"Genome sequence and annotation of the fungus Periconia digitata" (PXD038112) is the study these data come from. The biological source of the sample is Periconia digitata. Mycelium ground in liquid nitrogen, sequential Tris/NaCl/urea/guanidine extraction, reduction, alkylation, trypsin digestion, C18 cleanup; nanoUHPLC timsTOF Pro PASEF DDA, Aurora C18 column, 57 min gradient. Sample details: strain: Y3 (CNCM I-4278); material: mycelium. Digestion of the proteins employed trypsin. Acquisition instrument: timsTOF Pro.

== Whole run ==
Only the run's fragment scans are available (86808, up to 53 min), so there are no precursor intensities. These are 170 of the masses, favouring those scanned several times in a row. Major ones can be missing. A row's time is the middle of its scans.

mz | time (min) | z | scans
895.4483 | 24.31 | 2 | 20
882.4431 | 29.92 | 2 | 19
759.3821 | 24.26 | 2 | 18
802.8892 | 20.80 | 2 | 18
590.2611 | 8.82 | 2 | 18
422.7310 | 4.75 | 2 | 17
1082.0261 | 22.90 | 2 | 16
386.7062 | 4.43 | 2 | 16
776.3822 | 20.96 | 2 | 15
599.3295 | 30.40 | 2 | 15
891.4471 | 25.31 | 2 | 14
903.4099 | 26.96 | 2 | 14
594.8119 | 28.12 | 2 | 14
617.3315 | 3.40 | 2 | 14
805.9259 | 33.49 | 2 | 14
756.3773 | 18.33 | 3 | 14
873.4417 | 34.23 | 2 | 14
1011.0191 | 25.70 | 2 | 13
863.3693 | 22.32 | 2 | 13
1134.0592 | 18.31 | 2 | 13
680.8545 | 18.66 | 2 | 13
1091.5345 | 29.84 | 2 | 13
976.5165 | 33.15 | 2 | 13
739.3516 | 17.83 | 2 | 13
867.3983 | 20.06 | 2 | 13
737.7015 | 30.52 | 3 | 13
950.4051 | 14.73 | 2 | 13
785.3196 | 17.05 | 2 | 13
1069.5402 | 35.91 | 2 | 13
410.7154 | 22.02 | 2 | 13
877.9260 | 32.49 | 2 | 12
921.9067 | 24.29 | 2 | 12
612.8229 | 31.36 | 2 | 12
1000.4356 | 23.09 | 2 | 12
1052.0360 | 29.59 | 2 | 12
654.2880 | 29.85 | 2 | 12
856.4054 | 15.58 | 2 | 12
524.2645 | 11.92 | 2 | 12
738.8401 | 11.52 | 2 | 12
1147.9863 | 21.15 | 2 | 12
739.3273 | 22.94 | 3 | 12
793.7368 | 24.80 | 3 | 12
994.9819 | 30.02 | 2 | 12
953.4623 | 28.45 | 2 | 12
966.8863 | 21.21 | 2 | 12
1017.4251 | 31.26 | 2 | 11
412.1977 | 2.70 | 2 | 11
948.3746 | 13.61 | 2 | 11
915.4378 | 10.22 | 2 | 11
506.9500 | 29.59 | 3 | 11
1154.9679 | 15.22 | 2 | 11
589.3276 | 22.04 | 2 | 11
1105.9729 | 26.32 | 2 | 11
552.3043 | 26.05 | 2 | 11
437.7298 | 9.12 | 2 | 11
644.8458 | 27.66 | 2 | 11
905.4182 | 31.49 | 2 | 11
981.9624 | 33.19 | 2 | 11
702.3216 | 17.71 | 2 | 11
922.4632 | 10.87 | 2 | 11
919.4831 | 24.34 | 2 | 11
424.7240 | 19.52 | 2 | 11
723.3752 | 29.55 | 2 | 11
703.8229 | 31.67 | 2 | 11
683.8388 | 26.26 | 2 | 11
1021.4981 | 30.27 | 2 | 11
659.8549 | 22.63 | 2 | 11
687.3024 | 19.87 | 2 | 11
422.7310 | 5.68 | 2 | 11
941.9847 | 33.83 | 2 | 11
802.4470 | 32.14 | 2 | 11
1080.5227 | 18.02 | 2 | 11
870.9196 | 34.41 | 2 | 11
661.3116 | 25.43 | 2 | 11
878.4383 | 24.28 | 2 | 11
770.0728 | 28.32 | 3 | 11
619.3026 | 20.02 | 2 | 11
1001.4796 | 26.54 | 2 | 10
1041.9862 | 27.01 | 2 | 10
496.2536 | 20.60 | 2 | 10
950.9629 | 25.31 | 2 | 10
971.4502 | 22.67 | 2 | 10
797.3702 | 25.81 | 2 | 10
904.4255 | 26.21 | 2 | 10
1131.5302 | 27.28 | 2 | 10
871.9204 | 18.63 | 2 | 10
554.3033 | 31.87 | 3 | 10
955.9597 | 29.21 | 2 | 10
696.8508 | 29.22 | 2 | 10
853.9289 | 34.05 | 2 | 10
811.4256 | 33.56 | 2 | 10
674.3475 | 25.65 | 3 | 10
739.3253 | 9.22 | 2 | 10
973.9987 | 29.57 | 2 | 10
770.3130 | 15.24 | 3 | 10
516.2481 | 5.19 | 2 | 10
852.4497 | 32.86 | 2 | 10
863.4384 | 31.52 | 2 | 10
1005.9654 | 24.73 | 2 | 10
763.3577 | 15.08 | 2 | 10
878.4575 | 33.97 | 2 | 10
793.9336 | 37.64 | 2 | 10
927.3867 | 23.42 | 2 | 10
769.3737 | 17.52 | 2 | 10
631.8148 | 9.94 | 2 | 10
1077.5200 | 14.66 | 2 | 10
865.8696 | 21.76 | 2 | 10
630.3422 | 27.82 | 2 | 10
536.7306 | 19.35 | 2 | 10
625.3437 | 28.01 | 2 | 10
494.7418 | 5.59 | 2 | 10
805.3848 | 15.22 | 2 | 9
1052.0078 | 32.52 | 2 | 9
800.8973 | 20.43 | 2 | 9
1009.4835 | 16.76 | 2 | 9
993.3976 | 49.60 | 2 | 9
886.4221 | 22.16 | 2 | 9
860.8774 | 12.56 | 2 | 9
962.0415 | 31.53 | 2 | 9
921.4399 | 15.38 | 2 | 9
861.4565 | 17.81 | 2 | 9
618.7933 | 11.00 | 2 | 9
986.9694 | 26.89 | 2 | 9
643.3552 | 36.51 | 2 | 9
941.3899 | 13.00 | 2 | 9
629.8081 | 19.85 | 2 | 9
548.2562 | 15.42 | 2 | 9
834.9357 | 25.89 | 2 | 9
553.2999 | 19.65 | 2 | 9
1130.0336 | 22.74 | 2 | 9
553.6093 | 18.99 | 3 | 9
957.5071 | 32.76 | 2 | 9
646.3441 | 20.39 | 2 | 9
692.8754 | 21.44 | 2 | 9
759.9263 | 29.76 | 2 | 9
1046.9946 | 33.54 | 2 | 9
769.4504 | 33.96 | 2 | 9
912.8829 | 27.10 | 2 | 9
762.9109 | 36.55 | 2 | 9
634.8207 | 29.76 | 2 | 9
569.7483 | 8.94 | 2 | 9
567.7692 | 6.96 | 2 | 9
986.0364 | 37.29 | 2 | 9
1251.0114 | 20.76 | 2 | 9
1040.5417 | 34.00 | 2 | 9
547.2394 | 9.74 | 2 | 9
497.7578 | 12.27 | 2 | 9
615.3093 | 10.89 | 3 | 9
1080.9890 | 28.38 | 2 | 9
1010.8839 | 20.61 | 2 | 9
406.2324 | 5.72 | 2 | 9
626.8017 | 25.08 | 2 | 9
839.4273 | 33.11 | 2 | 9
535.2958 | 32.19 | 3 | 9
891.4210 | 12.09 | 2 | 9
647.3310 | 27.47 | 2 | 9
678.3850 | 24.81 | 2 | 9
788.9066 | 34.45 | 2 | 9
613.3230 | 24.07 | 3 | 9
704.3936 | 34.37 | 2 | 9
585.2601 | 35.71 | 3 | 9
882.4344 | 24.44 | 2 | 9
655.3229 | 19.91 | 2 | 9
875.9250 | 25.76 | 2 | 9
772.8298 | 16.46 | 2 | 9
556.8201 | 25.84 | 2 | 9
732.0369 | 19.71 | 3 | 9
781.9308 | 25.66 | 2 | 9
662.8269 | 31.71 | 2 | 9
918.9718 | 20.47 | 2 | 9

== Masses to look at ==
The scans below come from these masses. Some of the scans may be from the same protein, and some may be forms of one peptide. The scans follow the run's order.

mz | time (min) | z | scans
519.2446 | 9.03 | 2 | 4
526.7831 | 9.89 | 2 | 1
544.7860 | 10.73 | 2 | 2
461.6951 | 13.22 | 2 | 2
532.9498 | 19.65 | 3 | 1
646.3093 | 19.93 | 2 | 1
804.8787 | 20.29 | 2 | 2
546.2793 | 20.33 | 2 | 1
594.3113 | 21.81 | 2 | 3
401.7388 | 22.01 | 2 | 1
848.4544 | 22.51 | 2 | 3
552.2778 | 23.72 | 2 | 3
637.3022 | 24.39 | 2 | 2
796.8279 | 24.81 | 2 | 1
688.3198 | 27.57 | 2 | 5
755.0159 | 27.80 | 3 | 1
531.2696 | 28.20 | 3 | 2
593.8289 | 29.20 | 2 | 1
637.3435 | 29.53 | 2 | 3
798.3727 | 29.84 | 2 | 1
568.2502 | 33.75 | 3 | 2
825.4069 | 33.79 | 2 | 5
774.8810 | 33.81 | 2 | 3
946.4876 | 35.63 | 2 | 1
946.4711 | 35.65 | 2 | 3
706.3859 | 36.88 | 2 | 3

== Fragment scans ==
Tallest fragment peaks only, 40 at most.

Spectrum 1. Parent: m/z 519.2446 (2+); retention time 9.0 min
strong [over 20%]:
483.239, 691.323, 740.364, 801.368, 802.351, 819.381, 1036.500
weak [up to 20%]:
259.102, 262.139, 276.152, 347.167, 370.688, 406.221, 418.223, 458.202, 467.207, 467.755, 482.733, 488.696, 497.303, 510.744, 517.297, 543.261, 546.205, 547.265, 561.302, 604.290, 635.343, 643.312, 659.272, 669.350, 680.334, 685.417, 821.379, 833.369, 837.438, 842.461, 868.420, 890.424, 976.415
Peak annotations: 262.139: y2+, 418.223: y4+, 547.265: y5+, 604.290: y6+, 691.323: y7+, 819.381: y8+, 347.167: b3+, 801.368: y8-H2O+, 802.351: y8-NH3+, 659.272: b7-H2O+
Shortlist:
1. AFQSGEGVDK (confidence 99%)

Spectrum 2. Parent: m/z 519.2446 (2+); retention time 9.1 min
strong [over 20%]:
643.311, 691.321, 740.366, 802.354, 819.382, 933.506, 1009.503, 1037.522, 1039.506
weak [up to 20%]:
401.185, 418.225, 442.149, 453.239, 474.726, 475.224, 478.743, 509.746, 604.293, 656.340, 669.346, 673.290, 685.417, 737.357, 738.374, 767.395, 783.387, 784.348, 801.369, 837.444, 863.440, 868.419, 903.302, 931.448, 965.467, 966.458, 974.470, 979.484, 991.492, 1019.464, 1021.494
The same precursor as scan 1 and at about the same time. Shared peaks include scan 1's y4+, y6+, y7+ and y8+.
Peak annotations: 418.225: y4+, 604.293: y6+, 691.321: y7+, 819.382: y8+, 966.458: y9+, 801.369: y8-H2O+, 802.354: y8-NH3+, 401.185: y8-H2O++, 474.726: y9-H2O++, 475.224: y9-NH3++
Shortlist:
1. AFQSGEGVDK (confidence 99%)

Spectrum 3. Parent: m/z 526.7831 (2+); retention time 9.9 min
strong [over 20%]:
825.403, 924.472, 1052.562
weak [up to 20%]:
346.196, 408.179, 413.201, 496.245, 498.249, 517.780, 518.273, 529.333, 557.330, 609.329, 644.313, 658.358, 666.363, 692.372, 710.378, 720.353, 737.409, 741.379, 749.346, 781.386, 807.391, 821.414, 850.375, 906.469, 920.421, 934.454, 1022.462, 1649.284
Peak annotations: 496.245: y4+, 609.329: y5+, 710.378: y6+, 825.403: y7+, 413.201: y7++, 924.472: y8+, 557.330: b5+, 692.372: y6-H2O+, 807.391: y7-H2O+, 906.469: y8-H2O+, 529.333: a5+, 517.780: precursor-H2O++, 518.273: precursor-NH3++, 1052.562: precursor+
Shortlist:
1. KVDTITYGR (confidence 95%)

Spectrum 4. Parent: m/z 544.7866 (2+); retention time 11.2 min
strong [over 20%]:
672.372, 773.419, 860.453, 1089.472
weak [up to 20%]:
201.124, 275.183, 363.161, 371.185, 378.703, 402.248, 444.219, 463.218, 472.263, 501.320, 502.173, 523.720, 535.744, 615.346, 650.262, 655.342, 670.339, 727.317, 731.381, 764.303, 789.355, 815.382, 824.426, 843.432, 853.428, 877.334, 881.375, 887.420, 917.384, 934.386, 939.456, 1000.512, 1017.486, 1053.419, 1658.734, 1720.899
Peak annotations: 402.248: y3+, 615.346: y5+, 672.372: y6+, 773.419: y7+, 860.453: y8+, 815.382: b8+, 655.342: y6-NH3+, 378.703: y7-NH3++, 843.432: y8-NH3+, 201.124: a2+
Shortlist:
1. EVSTGNVQVR (confidence 99%)

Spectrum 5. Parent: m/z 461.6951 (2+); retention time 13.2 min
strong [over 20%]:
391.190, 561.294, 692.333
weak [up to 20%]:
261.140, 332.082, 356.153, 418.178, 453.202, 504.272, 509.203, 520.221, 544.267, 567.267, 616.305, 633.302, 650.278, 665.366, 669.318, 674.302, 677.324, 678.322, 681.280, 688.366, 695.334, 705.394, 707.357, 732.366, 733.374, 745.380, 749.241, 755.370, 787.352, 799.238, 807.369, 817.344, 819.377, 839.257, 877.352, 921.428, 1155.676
Peak annotations: 391.190: y3+, 504.272: y4+, 561.294: y5+, 692.333: y6+, 544.267: y5-NH3+
Shortlist:
1. DDMGISER (confidence 99%)

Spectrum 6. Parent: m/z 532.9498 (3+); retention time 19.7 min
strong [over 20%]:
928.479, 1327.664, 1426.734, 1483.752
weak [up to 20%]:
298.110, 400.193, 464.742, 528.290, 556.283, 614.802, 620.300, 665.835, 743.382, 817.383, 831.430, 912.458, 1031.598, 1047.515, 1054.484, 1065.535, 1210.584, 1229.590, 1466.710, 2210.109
Peak annotations: 831.430: y7+, 928.479: y8+, 464.742: y8++, 1065.535: y9+, 614.802: y10++, 1327.664: y11+, 1426.734: y12+, 1483.752: y13+, 1210.584: b11+, 1047.515: y9-H2O+, 400.193: internal VYH
Shortlist:
1. IGVVYHPSNNELVR (confidence 99%)

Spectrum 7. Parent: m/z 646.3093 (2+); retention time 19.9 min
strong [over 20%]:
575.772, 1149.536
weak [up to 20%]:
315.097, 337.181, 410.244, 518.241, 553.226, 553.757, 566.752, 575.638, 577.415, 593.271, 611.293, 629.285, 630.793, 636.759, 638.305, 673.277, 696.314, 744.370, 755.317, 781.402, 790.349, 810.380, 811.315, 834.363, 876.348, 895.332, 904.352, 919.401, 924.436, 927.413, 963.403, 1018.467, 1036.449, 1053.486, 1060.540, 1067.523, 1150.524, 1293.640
Peak annotations: none made
Shortlist: not identified

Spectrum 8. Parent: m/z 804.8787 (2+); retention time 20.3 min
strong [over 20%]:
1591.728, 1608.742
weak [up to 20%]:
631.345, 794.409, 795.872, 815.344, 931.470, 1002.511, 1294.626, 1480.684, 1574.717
Peak annotations: 631.345: y6+, 794.409: y7+, 931.470: y8+, 1002.511: y9+, 1294.626: y11+, 1480.684: y12+, 815.344: b6+, 795.872: precursor-H2O++, 1608.742: precursor+
Shortlist:
1. QWYEAHYGTQLGR (confidence 99%)

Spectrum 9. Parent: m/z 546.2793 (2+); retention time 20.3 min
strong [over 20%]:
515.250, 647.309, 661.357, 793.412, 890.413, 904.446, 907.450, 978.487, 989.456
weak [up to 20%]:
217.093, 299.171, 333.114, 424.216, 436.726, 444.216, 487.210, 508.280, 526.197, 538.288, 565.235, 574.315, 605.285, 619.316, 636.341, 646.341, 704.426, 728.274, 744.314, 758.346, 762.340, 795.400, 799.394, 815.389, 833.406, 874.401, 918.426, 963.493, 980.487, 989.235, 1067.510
Peak annotations: 646.341: y5+, 793.412: y6+, 907.450: y7+, 978.487: y8+, 299.171: b3+, 515.250: y4-H2O+, 799.394: b7-NH3+
Shortlist:
1. LANFIEQEK (confidence 70%)
2. anything else (confidence 30%)

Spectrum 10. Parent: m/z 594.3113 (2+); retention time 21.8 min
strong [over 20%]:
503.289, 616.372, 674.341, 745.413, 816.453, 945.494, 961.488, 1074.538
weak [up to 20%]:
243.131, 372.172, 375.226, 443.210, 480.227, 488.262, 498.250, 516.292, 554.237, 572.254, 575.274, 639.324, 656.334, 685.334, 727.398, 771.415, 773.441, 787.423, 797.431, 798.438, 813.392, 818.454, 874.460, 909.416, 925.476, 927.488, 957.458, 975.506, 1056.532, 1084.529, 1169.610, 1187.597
Peak annotations: 503.289: y4+, 616.372: y5+, 745.413: y6+, 816.453: y7+, 945.494: y8+, 1074.538: y9+, 243.131: b2+, 372.172: b3+, 443.210: b4+, 572.254: b5+, 685.334: b6+, 813.392: b7+, 727.398: y6-H2O+, 798.438: y7-H2O+, 927.488: y8-H2O+, 1056.532: y9-H2O+, 554.237: b5-H2O+
Shortlist:
1. LEEAEIQLSR (confidence 99%)

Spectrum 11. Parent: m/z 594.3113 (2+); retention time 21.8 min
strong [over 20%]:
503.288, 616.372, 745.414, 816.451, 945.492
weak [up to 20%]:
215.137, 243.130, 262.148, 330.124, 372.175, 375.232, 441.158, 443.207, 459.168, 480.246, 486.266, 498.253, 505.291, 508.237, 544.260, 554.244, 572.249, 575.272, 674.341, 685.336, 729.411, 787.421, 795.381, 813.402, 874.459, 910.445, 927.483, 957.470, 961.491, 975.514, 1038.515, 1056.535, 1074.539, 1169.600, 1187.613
Same precursor as scan 10 and at about the same time. Shared peaks include scan 10's b6+, b7+, y4+, y5+, y6+, y7+, y8+ and y9+.
Peak annotations: 262.148: y2+, 375.232: y3+, 503.288: y4+, 616.372: y5+, 745.414: y6+, 816.451: y7+, 945.492: y8+, 1074.539: y9+, 243.130: b2+, 372.175: b3+, 443.207: b4+, 572.249: b5+, 685.336: b6+, 813.402: b7+, 486.266: y4-NH3+, 927.483: y8-H2O+, 1056.535: y9-H2O+, 554.244: b5-H2O+, 795.381: b7-H2O+, 215.137: a2+, 544.260: a5+, 1187.613: precursor+, 330.124: internal EEA, 459.168: internal EEAE
Shortlist:
1. LEEAEIQLSR (confidence 99%)

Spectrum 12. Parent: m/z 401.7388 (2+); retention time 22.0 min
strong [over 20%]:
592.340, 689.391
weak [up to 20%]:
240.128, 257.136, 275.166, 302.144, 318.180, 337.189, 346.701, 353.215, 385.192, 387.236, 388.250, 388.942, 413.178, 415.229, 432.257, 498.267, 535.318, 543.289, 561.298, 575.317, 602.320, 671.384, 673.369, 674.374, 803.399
Peak annotations: 275.166: y2+, 388.250: y3+, 535.318: y4+, 592.340: y5+, 689.391: y6+, 415.229: b4+, 575.317: y5-NH3+, 387.236: a4+, 302.144: internal PGF, 318.180: internal GFL, 543.289: internal PGFLQ
Shortlist:
1. IPGFLQK (confidence 99%)

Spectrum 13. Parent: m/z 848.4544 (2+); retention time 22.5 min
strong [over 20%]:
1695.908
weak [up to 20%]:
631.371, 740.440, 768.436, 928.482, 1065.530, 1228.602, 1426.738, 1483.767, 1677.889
Against scan 6, this peptide measures about 99.07 Da heavier. Shared peaks include scan 6's y8+, y9+, y12+ and y13+.
Peak annotations: 928.482: y8+, 1065.530: y9+, 1228.602: y10+, 1426.738: y12+, 1483.767: y13+, 768.436: b7+, 740.440: a7+, 1695.908: precursor+
Shortlist:
1. VIGVVYHPSNNELVR (confidence 90%)

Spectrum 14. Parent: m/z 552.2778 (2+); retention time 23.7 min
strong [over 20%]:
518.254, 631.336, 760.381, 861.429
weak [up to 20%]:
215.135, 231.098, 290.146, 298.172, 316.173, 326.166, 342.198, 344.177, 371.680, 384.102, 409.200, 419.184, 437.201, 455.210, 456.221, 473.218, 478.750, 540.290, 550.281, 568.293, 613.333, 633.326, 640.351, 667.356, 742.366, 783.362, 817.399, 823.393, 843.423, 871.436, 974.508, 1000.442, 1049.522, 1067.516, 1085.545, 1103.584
Peak annotations: 290.146: y2+, 419.184: y3+, 518.254: y4+, 631.336: y5+, 316.173: y5++, 760.381: y6+, 861.429: y7+, 974.508: y8+, 344.177: b3+, 473.218: b4+, 613.333: y5-H2O+, 742.366: y6-H2O+, 843.423: y7-H2O+, 478.750: y8-H2O++, 326.166: b3-H2O+, 455.210: b4-H2O+, 568.293: b5-H2O+, 667.356: b6-H2O+, 215.135: a2+, 231.098: internal TE, 342.198: internal ELV
Shortlist:
1. ELTELVEDR (confidence 99%)

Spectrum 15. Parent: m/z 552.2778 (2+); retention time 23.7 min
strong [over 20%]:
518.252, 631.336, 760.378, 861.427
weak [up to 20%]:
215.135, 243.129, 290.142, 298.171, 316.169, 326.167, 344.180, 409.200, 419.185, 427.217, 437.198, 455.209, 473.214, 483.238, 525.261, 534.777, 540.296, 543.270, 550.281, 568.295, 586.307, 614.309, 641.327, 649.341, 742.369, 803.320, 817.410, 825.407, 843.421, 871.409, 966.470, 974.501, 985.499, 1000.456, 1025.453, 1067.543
Same precursor as scan 14 and at about the same time. Shared peaks include scan 14's y2+, y3+, y4+, y5+, y5++, y6+, y7+ and y8+.
Peak annotations: 290.142: y2+, 419.185: y3+, 518.252: y4+, 631.336: y5+, 316.169: y5++, 760.378: y6+, 861.427: y7+, 974.501: y8+, 243.129: b2+, 344.180: b3+, 473.214: b4+, 586.307: b5+, 614.309: y5-NH3+, 742.369: y6-H2O+, 843.421: y7-H2O+, 326.167: b3-H2O+, 455.209: b4-H2O+, 568.295: b5-H2O+, 215.135: a2+, 543.270: precursor-H2O++
Shortlist:
1. ELTELVEDR (confidence 99%)

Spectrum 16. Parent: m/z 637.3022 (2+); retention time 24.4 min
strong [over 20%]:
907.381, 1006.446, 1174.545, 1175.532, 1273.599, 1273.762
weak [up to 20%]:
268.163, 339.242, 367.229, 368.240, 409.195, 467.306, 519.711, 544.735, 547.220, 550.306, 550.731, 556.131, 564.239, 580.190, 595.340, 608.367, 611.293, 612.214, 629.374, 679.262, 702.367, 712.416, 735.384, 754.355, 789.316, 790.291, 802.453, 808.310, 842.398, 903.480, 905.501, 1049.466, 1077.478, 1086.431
Peak annotations: 564.239: y4+, 679.262: y5+, 808.310: y6+, 907.381: y7+, 1006.446: y8+, 1077.478: y9+, 1174.545: y10+, 268.163: b3+, 367.229: b4+, 595.340: b6+, 547.220: y4-NH3+, 790.291: y6-H2O+, 1273.599: precursor+
Shortlist:
1. VPAVVEDMEER (confidence 99%)

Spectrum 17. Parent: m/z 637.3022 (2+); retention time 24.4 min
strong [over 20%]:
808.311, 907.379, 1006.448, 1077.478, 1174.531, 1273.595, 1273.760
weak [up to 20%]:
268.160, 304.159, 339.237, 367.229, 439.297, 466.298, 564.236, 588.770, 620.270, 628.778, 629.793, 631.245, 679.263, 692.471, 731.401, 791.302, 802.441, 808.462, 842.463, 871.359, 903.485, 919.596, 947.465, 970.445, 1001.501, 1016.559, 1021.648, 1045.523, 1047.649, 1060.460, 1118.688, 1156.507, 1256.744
Same precursor as scan 16 and at about the same time. Shared peaks include scan 16's b4+, y4+, y5+, y6+, y7+, y8+, y9+ and y10+.
Peak annotations: 304.159: y2+, 564.236: y4+, 679.263: y5+, 808.311: y6+, 907.379: y7+, 1006.448: y8+, 1077.478: y9+, 1174.531: y10+, 268.160: b3+, 367.229: b4+, 466.298: b5+, 970.445: b9+, 1060.460: y9-NH3+, 1156.507: y10-H2O+, 339.237: a4+, 628.778: precursor-NH3++, 1273.595: precursor+
Shortlist:
1. VPAVVEDMEER (confidence 99%)

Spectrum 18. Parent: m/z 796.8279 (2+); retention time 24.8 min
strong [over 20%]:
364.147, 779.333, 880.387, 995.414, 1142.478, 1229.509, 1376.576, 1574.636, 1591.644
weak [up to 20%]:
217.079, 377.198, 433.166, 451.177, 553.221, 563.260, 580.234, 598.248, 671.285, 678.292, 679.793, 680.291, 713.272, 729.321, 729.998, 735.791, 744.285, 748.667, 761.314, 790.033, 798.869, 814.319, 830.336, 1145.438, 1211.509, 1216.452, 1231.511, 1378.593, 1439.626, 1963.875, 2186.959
Peak annotations: 377.198: y3+, 563.260: y5+, 678.292: y6+, 779.333: y7+, 880.387: y8+, 995.414: y9+, 1142.478: y10+, 1229.509: y11+, 1376.576: y12+, 217.079: b2+, 364.147: b3+, 451.177: b4+, 598.248: b5+, 713.272: b6+, 814.319: b7+, 1145.438: b10+, 1216.452: b11+, 761.314: y7-H2O+, 1211.509: y11-H2O+, 679.793: y12-H2O++, 680.291: y12-NH3++, 433.166: b4-H2O+, 580.234: b5-H2O+
Shortlist:
1. SEFSFDTTDDATEK (confidence 99%)

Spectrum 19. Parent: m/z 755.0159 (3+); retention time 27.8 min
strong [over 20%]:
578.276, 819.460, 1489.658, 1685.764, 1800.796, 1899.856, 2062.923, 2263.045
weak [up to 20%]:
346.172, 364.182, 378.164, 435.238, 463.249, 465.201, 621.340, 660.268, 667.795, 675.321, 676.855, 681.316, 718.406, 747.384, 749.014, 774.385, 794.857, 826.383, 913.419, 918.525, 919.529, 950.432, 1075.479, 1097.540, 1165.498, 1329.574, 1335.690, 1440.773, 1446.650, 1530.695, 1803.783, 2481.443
Peak annotations: 681.316: y6+, 1489.658: y14+, 794.857: y15++, 1685.764: y16+, 1800.796: y17+, 1899.856: y18+, 950.432: y18++, 2062.923: y19+, 1075.479: y20++, 364.182: b3+, 463.249: b4+, 578.276: b5+, 675.321: b6+, 346.172: b3-H2O+, 749.014: precursor-H2O+++, 2263.045: precursor+, 378.164: internal YVD
Shortlist:
1. LSYVDPVPSATHAEDGFTNDK (confidence 90%)
Probable co-eluting peptide: GIGHC(cam)TTVSPSSYVTPYTPLK, 3+, precursor 755.70. Ions: 718.406: y6+, 819.460: y7+, 826.383: b8+, 918.525: y8+, 1446.650: b14+

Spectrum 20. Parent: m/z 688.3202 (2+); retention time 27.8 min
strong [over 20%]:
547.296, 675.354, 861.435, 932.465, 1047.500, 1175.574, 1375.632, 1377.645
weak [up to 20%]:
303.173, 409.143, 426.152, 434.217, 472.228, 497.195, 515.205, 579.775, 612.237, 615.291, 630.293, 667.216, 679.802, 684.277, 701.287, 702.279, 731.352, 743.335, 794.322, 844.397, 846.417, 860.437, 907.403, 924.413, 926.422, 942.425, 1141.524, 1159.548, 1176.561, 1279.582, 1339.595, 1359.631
Peak annotations: 303.173: y2+, 434.217: y3+, 547.296: y4+, 675.354: y5+, 861.435: y6+, 932.465: y7+, 1047.500: y8+, 1175.574: y9+, 515.205: b5+, 701.287: b6+, 942.425: b8+, 844.397: y6-NH3+, 579.775: y9-NH3++, 615.291: y10-NH3++, 426.152: b4-H2O+, 497.195: b5-H2O+, 924.413: b8-H2O+, 679.802: precursor-NH3++, 1375.632: precursor+
Shortlist:
1. EAQDAWQLMQR (confidence 99%)

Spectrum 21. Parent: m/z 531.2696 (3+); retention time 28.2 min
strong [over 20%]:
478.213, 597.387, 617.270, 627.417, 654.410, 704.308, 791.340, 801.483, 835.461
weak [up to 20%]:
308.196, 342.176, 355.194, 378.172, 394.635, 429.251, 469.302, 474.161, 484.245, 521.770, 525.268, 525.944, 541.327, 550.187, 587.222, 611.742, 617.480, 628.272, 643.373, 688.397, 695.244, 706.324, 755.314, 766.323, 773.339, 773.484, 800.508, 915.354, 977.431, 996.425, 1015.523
Peak annotations: 617.270: y5+, 704.308: y6+, 791.340: y7+, 597.387: b5+, 654.410: b6+, 801.483: b7+, 355.194: y3-H2O+, 484.245: y4-H2O+, 773.339: y7-H2O+, 977.431: y9-H2O+, 773.484: a7+, 525.268: precursor-H2O+++
Shortlist:
1. KLEIIGFSSDEEPK (confidence 90%)

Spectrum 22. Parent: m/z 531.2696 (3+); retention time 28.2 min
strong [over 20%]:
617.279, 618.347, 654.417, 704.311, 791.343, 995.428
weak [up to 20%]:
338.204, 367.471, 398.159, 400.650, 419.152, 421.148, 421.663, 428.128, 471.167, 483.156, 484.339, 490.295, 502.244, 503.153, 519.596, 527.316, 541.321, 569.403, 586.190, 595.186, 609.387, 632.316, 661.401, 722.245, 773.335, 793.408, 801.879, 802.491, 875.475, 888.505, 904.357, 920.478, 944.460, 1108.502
Same precursor as scan 21 and at about the same time. Shared peaks include scan 21's b6+, y5+, y6+ and y7+.
Peak annotations: 502.244: y4+, 617.279: y5+, 704.311: y6+, 791.343: y7+, 995.428: y9+, 1108.502: y10+, 654.417: b6+, 888.505: b8+, 773.335: y7-H2O+, 471.167: internal DEEP
Shortlist:
1. KLEIIGFSSDEEPK (confidence 99%)

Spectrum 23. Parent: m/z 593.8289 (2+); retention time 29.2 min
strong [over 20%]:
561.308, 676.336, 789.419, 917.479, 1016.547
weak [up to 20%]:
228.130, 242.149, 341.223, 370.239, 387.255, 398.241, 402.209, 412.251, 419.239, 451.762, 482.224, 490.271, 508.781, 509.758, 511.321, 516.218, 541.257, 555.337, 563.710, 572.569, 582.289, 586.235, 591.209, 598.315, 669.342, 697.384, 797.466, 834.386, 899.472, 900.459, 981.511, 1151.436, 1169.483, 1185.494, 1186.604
Peak annotations: 419.239: y3+, 490.271: y4+, 561.308: y5+, 676.336: y6+, 789.419: y7+, 917.479: y8+, 1016.547: y9+, 508.781: y9++, 398.241: b4+, 511.321: b5+, 697.384: b7+, 402.209: y3-NH3+, 899.472: y8-H2O+, 900.459: y8-NH3+, 242.149: internal QI
Shortlist:
1. AVVQIDAAPFR (confidence 99%)

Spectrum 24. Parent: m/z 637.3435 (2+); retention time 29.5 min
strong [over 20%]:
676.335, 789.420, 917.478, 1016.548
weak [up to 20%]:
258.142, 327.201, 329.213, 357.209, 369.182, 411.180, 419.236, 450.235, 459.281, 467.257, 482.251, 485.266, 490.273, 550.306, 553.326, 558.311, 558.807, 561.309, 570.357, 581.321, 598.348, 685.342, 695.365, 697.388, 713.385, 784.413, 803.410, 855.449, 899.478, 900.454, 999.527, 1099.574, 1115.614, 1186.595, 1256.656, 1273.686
Relative to scan 23, this peptide measures about 87.03 Da heavier. Shared peaks include scan 23's y3+, y4+, y5+, y6+, y7+, y8+ and y9+. Shifted by that mass: that scan's b4+ to 485.266 (b5+ here), b5+ to 598.348 (b6+ here), b7+ to 784.413 (b8+ here).
Peak annotations: 419.236: y3+, 490.273: y4+, 561.309: y5+, 676.335: y6+, 789.420: y7+, 917.478: y8+, 1016.548: y9+, 1115.614: y10+, 558.311: y10++, 258.142: b3+, 357.209: b4+, 485.266: b5+, 598.348: b6+, 713.385: b7+, 784.413: b8+, 855.449: b9+, 1099.574: b11+, 899.478: y8-H2O+, 900.454: y8-NH3+, 450.235: y8-H2O++, 999.527: y9-NH3+, 467.257: b5-H2O+, 581.321: b6-NH3+, 695.365: b7-H2O+, 329.213: a4+, 570.357: a6+, 1273.686: precursor+, 327.201: internal VVQ
Shortlist:
1. SAVVQIDAAPFR (confidence 99%)

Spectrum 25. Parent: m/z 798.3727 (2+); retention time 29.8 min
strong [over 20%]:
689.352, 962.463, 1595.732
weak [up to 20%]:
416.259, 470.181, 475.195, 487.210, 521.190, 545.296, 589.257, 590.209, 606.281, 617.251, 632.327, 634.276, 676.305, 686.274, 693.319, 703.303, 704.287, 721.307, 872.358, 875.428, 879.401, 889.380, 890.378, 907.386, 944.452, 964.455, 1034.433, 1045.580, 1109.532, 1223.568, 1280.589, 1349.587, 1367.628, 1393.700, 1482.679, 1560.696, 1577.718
Peak annotations: 416.259: y4+, 545.296: y5+, 632.327: y6+, 689.352: y7+, 875.428: y8+, 962.463: y9+, 1109.532: y10+, 1223.568: y11+, 1280.589: y12+, 1367.628: y13+, 487.210: b5+, 634.276: b6+, 721.307: b7+, 907.386: b8+, 944.452: y9-H2O+, 470.181: b5-NH3+, 617.251: b6-NH3+, 703.303: b7-H2O+, 704.287: b7-NH3+, 889.380: b8-H2O+, 606.281: a6+, 1595.732: precursor+
Shortlist:
1. LDSGNFSWGSEGIAR (confidence 99%)

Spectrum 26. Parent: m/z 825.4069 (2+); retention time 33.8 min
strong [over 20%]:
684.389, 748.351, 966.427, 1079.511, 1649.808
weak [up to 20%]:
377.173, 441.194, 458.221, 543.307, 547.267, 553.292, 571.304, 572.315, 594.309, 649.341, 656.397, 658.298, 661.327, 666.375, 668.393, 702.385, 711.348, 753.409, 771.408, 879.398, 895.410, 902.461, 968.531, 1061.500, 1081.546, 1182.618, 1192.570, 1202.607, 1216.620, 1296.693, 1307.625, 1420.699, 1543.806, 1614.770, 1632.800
Peak annotations: 377.173: y3+, 661.327: y6+, 748.351: y7+, 879.398: y8+, 966.427: y9+, 1079.511: y10+, 1307.625: y12+, 1420.699: y13+, 458.221: b4+, 571.304: b5+, 684.389: b6+, 902.461: b8+, 1202.607: b11+, 1061.500: y10-H2O+, 441.194: b4-NH3+, 553.292: b5-H2O+, 666.375: b6-H2O+, 753.409: b7-H2O+, 543.307: a5+, 656.397: a6+, 1649.808: precursor+
Shortlist:
1. TQLDLLSMSNVASDR (confidence 99%)

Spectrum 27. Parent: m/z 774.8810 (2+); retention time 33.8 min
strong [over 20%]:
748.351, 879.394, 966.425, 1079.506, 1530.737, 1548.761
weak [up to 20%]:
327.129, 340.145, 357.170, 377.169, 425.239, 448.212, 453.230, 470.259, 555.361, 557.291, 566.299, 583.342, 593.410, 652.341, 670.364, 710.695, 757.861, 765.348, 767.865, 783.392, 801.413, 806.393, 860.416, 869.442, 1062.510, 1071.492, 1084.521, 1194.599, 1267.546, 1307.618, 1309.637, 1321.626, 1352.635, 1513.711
Against scan 26, this peptide measures about 101.05 Da lighter. Recurring here: that scan's y7+, y8+, y9+, y10+ and y12+. Moved by the same mass: that scan's b5+ to 470.259 (b4+ here), b6+ to 583.342 (b5+ here), b8+ to 801.413 (b7+ here).
Peak annotations: 448.212: y4+, 748.351: y7+, 879.394: y8+, 966.425: y9+, 1079.506: y10+, 1307.618: y12+, 470.259: b4+, 583.342: b5+, 801.413: b7+, 340.145: b3-NH3+, 453.230: b4-NH3+, 1084.521: b10-NH3+, 1548.761: precursor+
Shortlist:
1. QLDLLSMSNVASDR (confidence 99%)

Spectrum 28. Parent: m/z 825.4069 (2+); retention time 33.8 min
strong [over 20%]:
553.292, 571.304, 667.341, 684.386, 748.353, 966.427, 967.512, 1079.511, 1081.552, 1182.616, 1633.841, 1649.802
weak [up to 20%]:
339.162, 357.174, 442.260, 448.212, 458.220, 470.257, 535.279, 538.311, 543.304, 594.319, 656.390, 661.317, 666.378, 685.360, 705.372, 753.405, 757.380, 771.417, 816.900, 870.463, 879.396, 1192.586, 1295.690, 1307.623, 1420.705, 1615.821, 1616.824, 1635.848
Same precursor as scan 26 and at about the same time. Recurring here: scan 26's b6+, y6+, y7+, y8+, y9+, y10+, y12+ and y13+.
Peak annotations: 448.212: y4+, 661.317: y6+, 748.353: y7+, 879.396: y8+, 966.427: y9+, 1079.511: y10+, 1192.586: y11+, 1307.623: y12+, 1420.705: y13+, 458.220: b4+, 571.304: b5+, 684.386: b6+, 771.417: b7+, 553.292: b5-H2O+, 666.378: b6-H2O+, 753.405: b7-H2O+, 656.390: a6+, 816.900: precursor-NH3++, 1649.802: precursor+, 357.174: internal QLD, 470.257: internal QLDL
Shortlist:
1. TQLDLLSMSNVASDR (confidence 99%)

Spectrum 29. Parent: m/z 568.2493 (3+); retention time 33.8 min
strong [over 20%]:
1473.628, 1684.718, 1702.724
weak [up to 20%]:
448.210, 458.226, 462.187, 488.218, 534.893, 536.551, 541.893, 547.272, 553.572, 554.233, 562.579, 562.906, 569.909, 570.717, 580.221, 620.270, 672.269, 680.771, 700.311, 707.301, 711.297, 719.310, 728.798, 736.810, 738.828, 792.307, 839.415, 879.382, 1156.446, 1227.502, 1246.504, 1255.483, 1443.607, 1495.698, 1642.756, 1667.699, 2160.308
Peak annotations: none made
Shortlist: none found

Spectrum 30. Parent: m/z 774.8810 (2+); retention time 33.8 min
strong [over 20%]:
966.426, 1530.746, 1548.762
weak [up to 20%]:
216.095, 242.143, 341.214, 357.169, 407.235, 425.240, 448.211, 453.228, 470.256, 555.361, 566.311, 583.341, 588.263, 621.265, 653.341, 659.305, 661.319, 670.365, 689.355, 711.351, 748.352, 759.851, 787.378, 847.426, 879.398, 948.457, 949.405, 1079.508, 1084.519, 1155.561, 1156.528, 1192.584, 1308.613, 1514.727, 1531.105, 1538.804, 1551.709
Same precursor as scan 27 and at about the same time. Shared peaks include that scan's b4+, b5+, y4+, y7+, y8+, y9+ and y10+.
Peak annotations: 448.211: y4+, 661.319: y6+, 748.352: y7+, 879.398: y8+, 966.426: y9+, 1079.508: y10+, 1192.584: y11+, 242.143: b2+, 357.169: b3+, 470.256: b4+, 583.341: b5+, 670.365: b6+, 949.405: y9-NH3+, 453.228: b4-NH3+, 566.311: b5-NH3+, 653.341: b6-NH3+, 1084.519: b10-NH3+, 1155.561: b11-NH3+, 1548.762: precursor+
Shortlist:
1. QLDLLSMSNVASDR (confidence 99%)

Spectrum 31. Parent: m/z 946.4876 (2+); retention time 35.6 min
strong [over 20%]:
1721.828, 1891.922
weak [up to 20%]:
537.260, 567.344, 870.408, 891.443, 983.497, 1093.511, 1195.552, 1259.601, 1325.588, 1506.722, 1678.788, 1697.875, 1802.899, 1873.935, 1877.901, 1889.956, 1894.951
Peak annotations: 537.260: y4+, 1093.511: y9+, 1325.588: y11+, 1721.828: y15+, 567.344: b6+, 1802.899: y16-H2O+, 1891.922: precursor+
Shortlist:
1. AVPSLVMTDEQAIFNEK (confidence 90%)

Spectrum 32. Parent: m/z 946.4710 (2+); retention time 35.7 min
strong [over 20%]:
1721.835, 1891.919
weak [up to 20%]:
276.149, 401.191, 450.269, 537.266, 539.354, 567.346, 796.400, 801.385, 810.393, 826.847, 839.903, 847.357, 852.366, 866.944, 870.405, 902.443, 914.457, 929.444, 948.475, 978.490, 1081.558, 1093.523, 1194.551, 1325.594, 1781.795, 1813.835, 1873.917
The same precursor as scan 31 and at about the same time. The peaks in common include scan 31's b6+, y4+, y9+, y11+ and y15+.
Peak annotations: 276.149: y2+, 537.266: y4+, 978.490: y8+, 1093.523: y9+, 1194.551: y10+, 1325.594: y11+, 1721.835: y15+, 567.346: b6+, 914.457: b9+, 902.443: y16-NH3++, 450.269: b5-H2O+, 539.354: a6+
Shortlist:
1. AVPSLVMTDEQAIFNEK (confidence 90%)

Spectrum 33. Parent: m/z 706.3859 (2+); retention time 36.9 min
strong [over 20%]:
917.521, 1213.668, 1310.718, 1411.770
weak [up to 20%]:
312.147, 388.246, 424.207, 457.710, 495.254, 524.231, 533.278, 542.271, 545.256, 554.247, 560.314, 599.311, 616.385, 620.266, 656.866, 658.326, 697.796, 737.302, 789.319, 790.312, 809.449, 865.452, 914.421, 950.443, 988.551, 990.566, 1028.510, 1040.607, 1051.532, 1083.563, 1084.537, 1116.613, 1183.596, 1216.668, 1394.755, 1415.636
Peak annotations: 616.385: y5+, 917.521: y8+, 988.551: y9+, 1116.613: y10+, 1213.668: y11+, 1310.718: y12+, 495.254: b5+, 1411.770: precursor+
Shortlist:
1. TPPQAPGFLGWIK (confidence 99%)

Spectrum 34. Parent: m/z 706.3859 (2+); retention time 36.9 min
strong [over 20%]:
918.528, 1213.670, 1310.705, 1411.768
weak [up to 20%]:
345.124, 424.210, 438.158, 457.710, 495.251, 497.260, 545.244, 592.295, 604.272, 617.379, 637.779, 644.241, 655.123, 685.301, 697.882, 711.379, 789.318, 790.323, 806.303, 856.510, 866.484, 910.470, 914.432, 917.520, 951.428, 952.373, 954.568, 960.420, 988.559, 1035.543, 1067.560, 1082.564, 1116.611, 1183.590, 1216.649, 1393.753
The same precursor as scan 33 and at about the same time. Recurring here: that scan's b5+, y8+, y9+, y10+, y11+ and y12+.
Peak annotations: 917.520: y8+, 988.559: y9+, 1116.611: y10+, 1213.670: y11+, 1310.705: y12+, 424.210: b4+, 495.251: b5+, 592.295: b6+, 697.882: precursor-NH3++, 1411.768: precursor+
Shortlist:
1. TPPQAPGFLGWIK (confidence 90%)

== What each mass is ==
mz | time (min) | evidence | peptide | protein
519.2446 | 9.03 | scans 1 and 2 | AFQSGEGVDK | DUF221-domain-containing protein (A0A9W4UUW8)
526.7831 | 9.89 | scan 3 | KVDTITYGR | DUF221-domain-containing protein (A0A9W4UUW8)
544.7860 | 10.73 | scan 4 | EVSTGNVQVR | Pre-rRNA-processing protein TSR2 homolog (A0A9W4UBT5)
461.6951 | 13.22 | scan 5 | DDMGISER | DUF221-domain-containing protein (A0A9W4UUW8)
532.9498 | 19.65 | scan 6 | IGVVYHPSNNELVR | 40S ribosomal protein S8 (A0A9W4XVM4)
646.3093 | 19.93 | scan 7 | unknown | -
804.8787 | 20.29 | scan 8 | QWYEAHYGTQLGR | 40S ribosomal protein S8 (A0A9W4XVM4)
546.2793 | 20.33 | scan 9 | LANFIEQEK (uncertain) | Uncharacterized protein (A0A9W4UFI3), if the peptide is right
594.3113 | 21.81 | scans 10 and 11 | LEEAEIQLSR | DUF221-domain-containing protein (A0A9W4UUW8)
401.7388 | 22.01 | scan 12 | IPGFLQK | DUF221-domain-containing protein (A0A9W4UUW8)
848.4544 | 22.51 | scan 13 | VIGVVYHPSNNELVR | 40S ribosomal protein S8 (A0A9W4XVM4)
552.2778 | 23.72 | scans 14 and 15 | ELTELVEDR | DUF221-domain-containing protein (A0A9W4UUW8)
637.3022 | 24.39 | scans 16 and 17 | VPAVVEDMEER | Uncharacterized protein (A0A9W4UFI3)
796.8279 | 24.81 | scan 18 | SEFSFDTTDDATEK | Uncharacterized protein (A0A9W4UFI3)
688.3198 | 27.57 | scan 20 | EAQDAWQLMQR | DUF221-domain-containing protein (A0A9W4UUW8)
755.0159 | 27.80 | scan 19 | LSYVDPVPSATHAEDGFTNDK | DUF221-domain-containing protein (A0A9W4UUW8)
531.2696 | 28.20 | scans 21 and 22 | KLEIIGFSSDEEPK | Uncharacterized protein (A0A9W4UFI3)
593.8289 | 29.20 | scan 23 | AVVQIDAAPFR | 40S ribosomal protein S8 (A0A9W4XVM4)
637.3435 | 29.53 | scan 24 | SAVVQIDAAPFR | 40S ribosomal protein S8 (A0A9W4XVM4)
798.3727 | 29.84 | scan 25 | LDSGNFSWGSEGIAR | 40S ribosomal protein S8 (A0A9W4XVM4)
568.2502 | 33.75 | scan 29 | unknown | -
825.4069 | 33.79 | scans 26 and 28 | TQLDLLSMSNVASDR | DUF221-domain-containing protein (A0A9W4UUW8)
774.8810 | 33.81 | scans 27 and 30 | QLDLLSMSNVASDR | DUF221-domain-containing protein (A0A9W4UUW8)
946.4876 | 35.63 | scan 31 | AVPSLVMTDEQAIFNEK | DUF221-domain-containing protein (A0A9W4UUW8)
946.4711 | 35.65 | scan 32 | AVPSLVMTDEQAIFNEK | DUF221-domain-containing protein (A0A9W4UUW8)
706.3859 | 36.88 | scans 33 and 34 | TPPQAPGFLGWIK | DUF221-domain-containing protein (A0A9W4UUW8)

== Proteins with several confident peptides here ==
- Scans 1, 2, 3, 5, 10, 11, 12, 14, 15, 19, 20, 26, 27, 28, 30, 31, 32, 33 and 34: 12 peptides of DUF221-domain-containing protein (PDIGIT_LOCUS15514, A0A9W4UUW8). These scans cover residues 73-85, 140-154, 237-245, 252-261, 277-286, 305-313, 350-360, 712-732, 757-763, 816-823 and 831-847 of its 872 residues.
- Scans 6, 8, 13, 23, 24 and 25: 6 peptides of 40S ribosomal protein S8 (PDIGIT_LOCUS12722, A0A9W4XVM4). These scans cover residues 60-74, 78-92 and 99-123 of its 202 residues.
- Scans 16, 17, 18, 21 and 22: 3 peptides of Uncharacterized protein (PDIGIT_LOCUS8330, A0A9W4UFI3). These scans cover residues 97-124 and 140-150 of its 252 residues. Scan 9 may belong here too.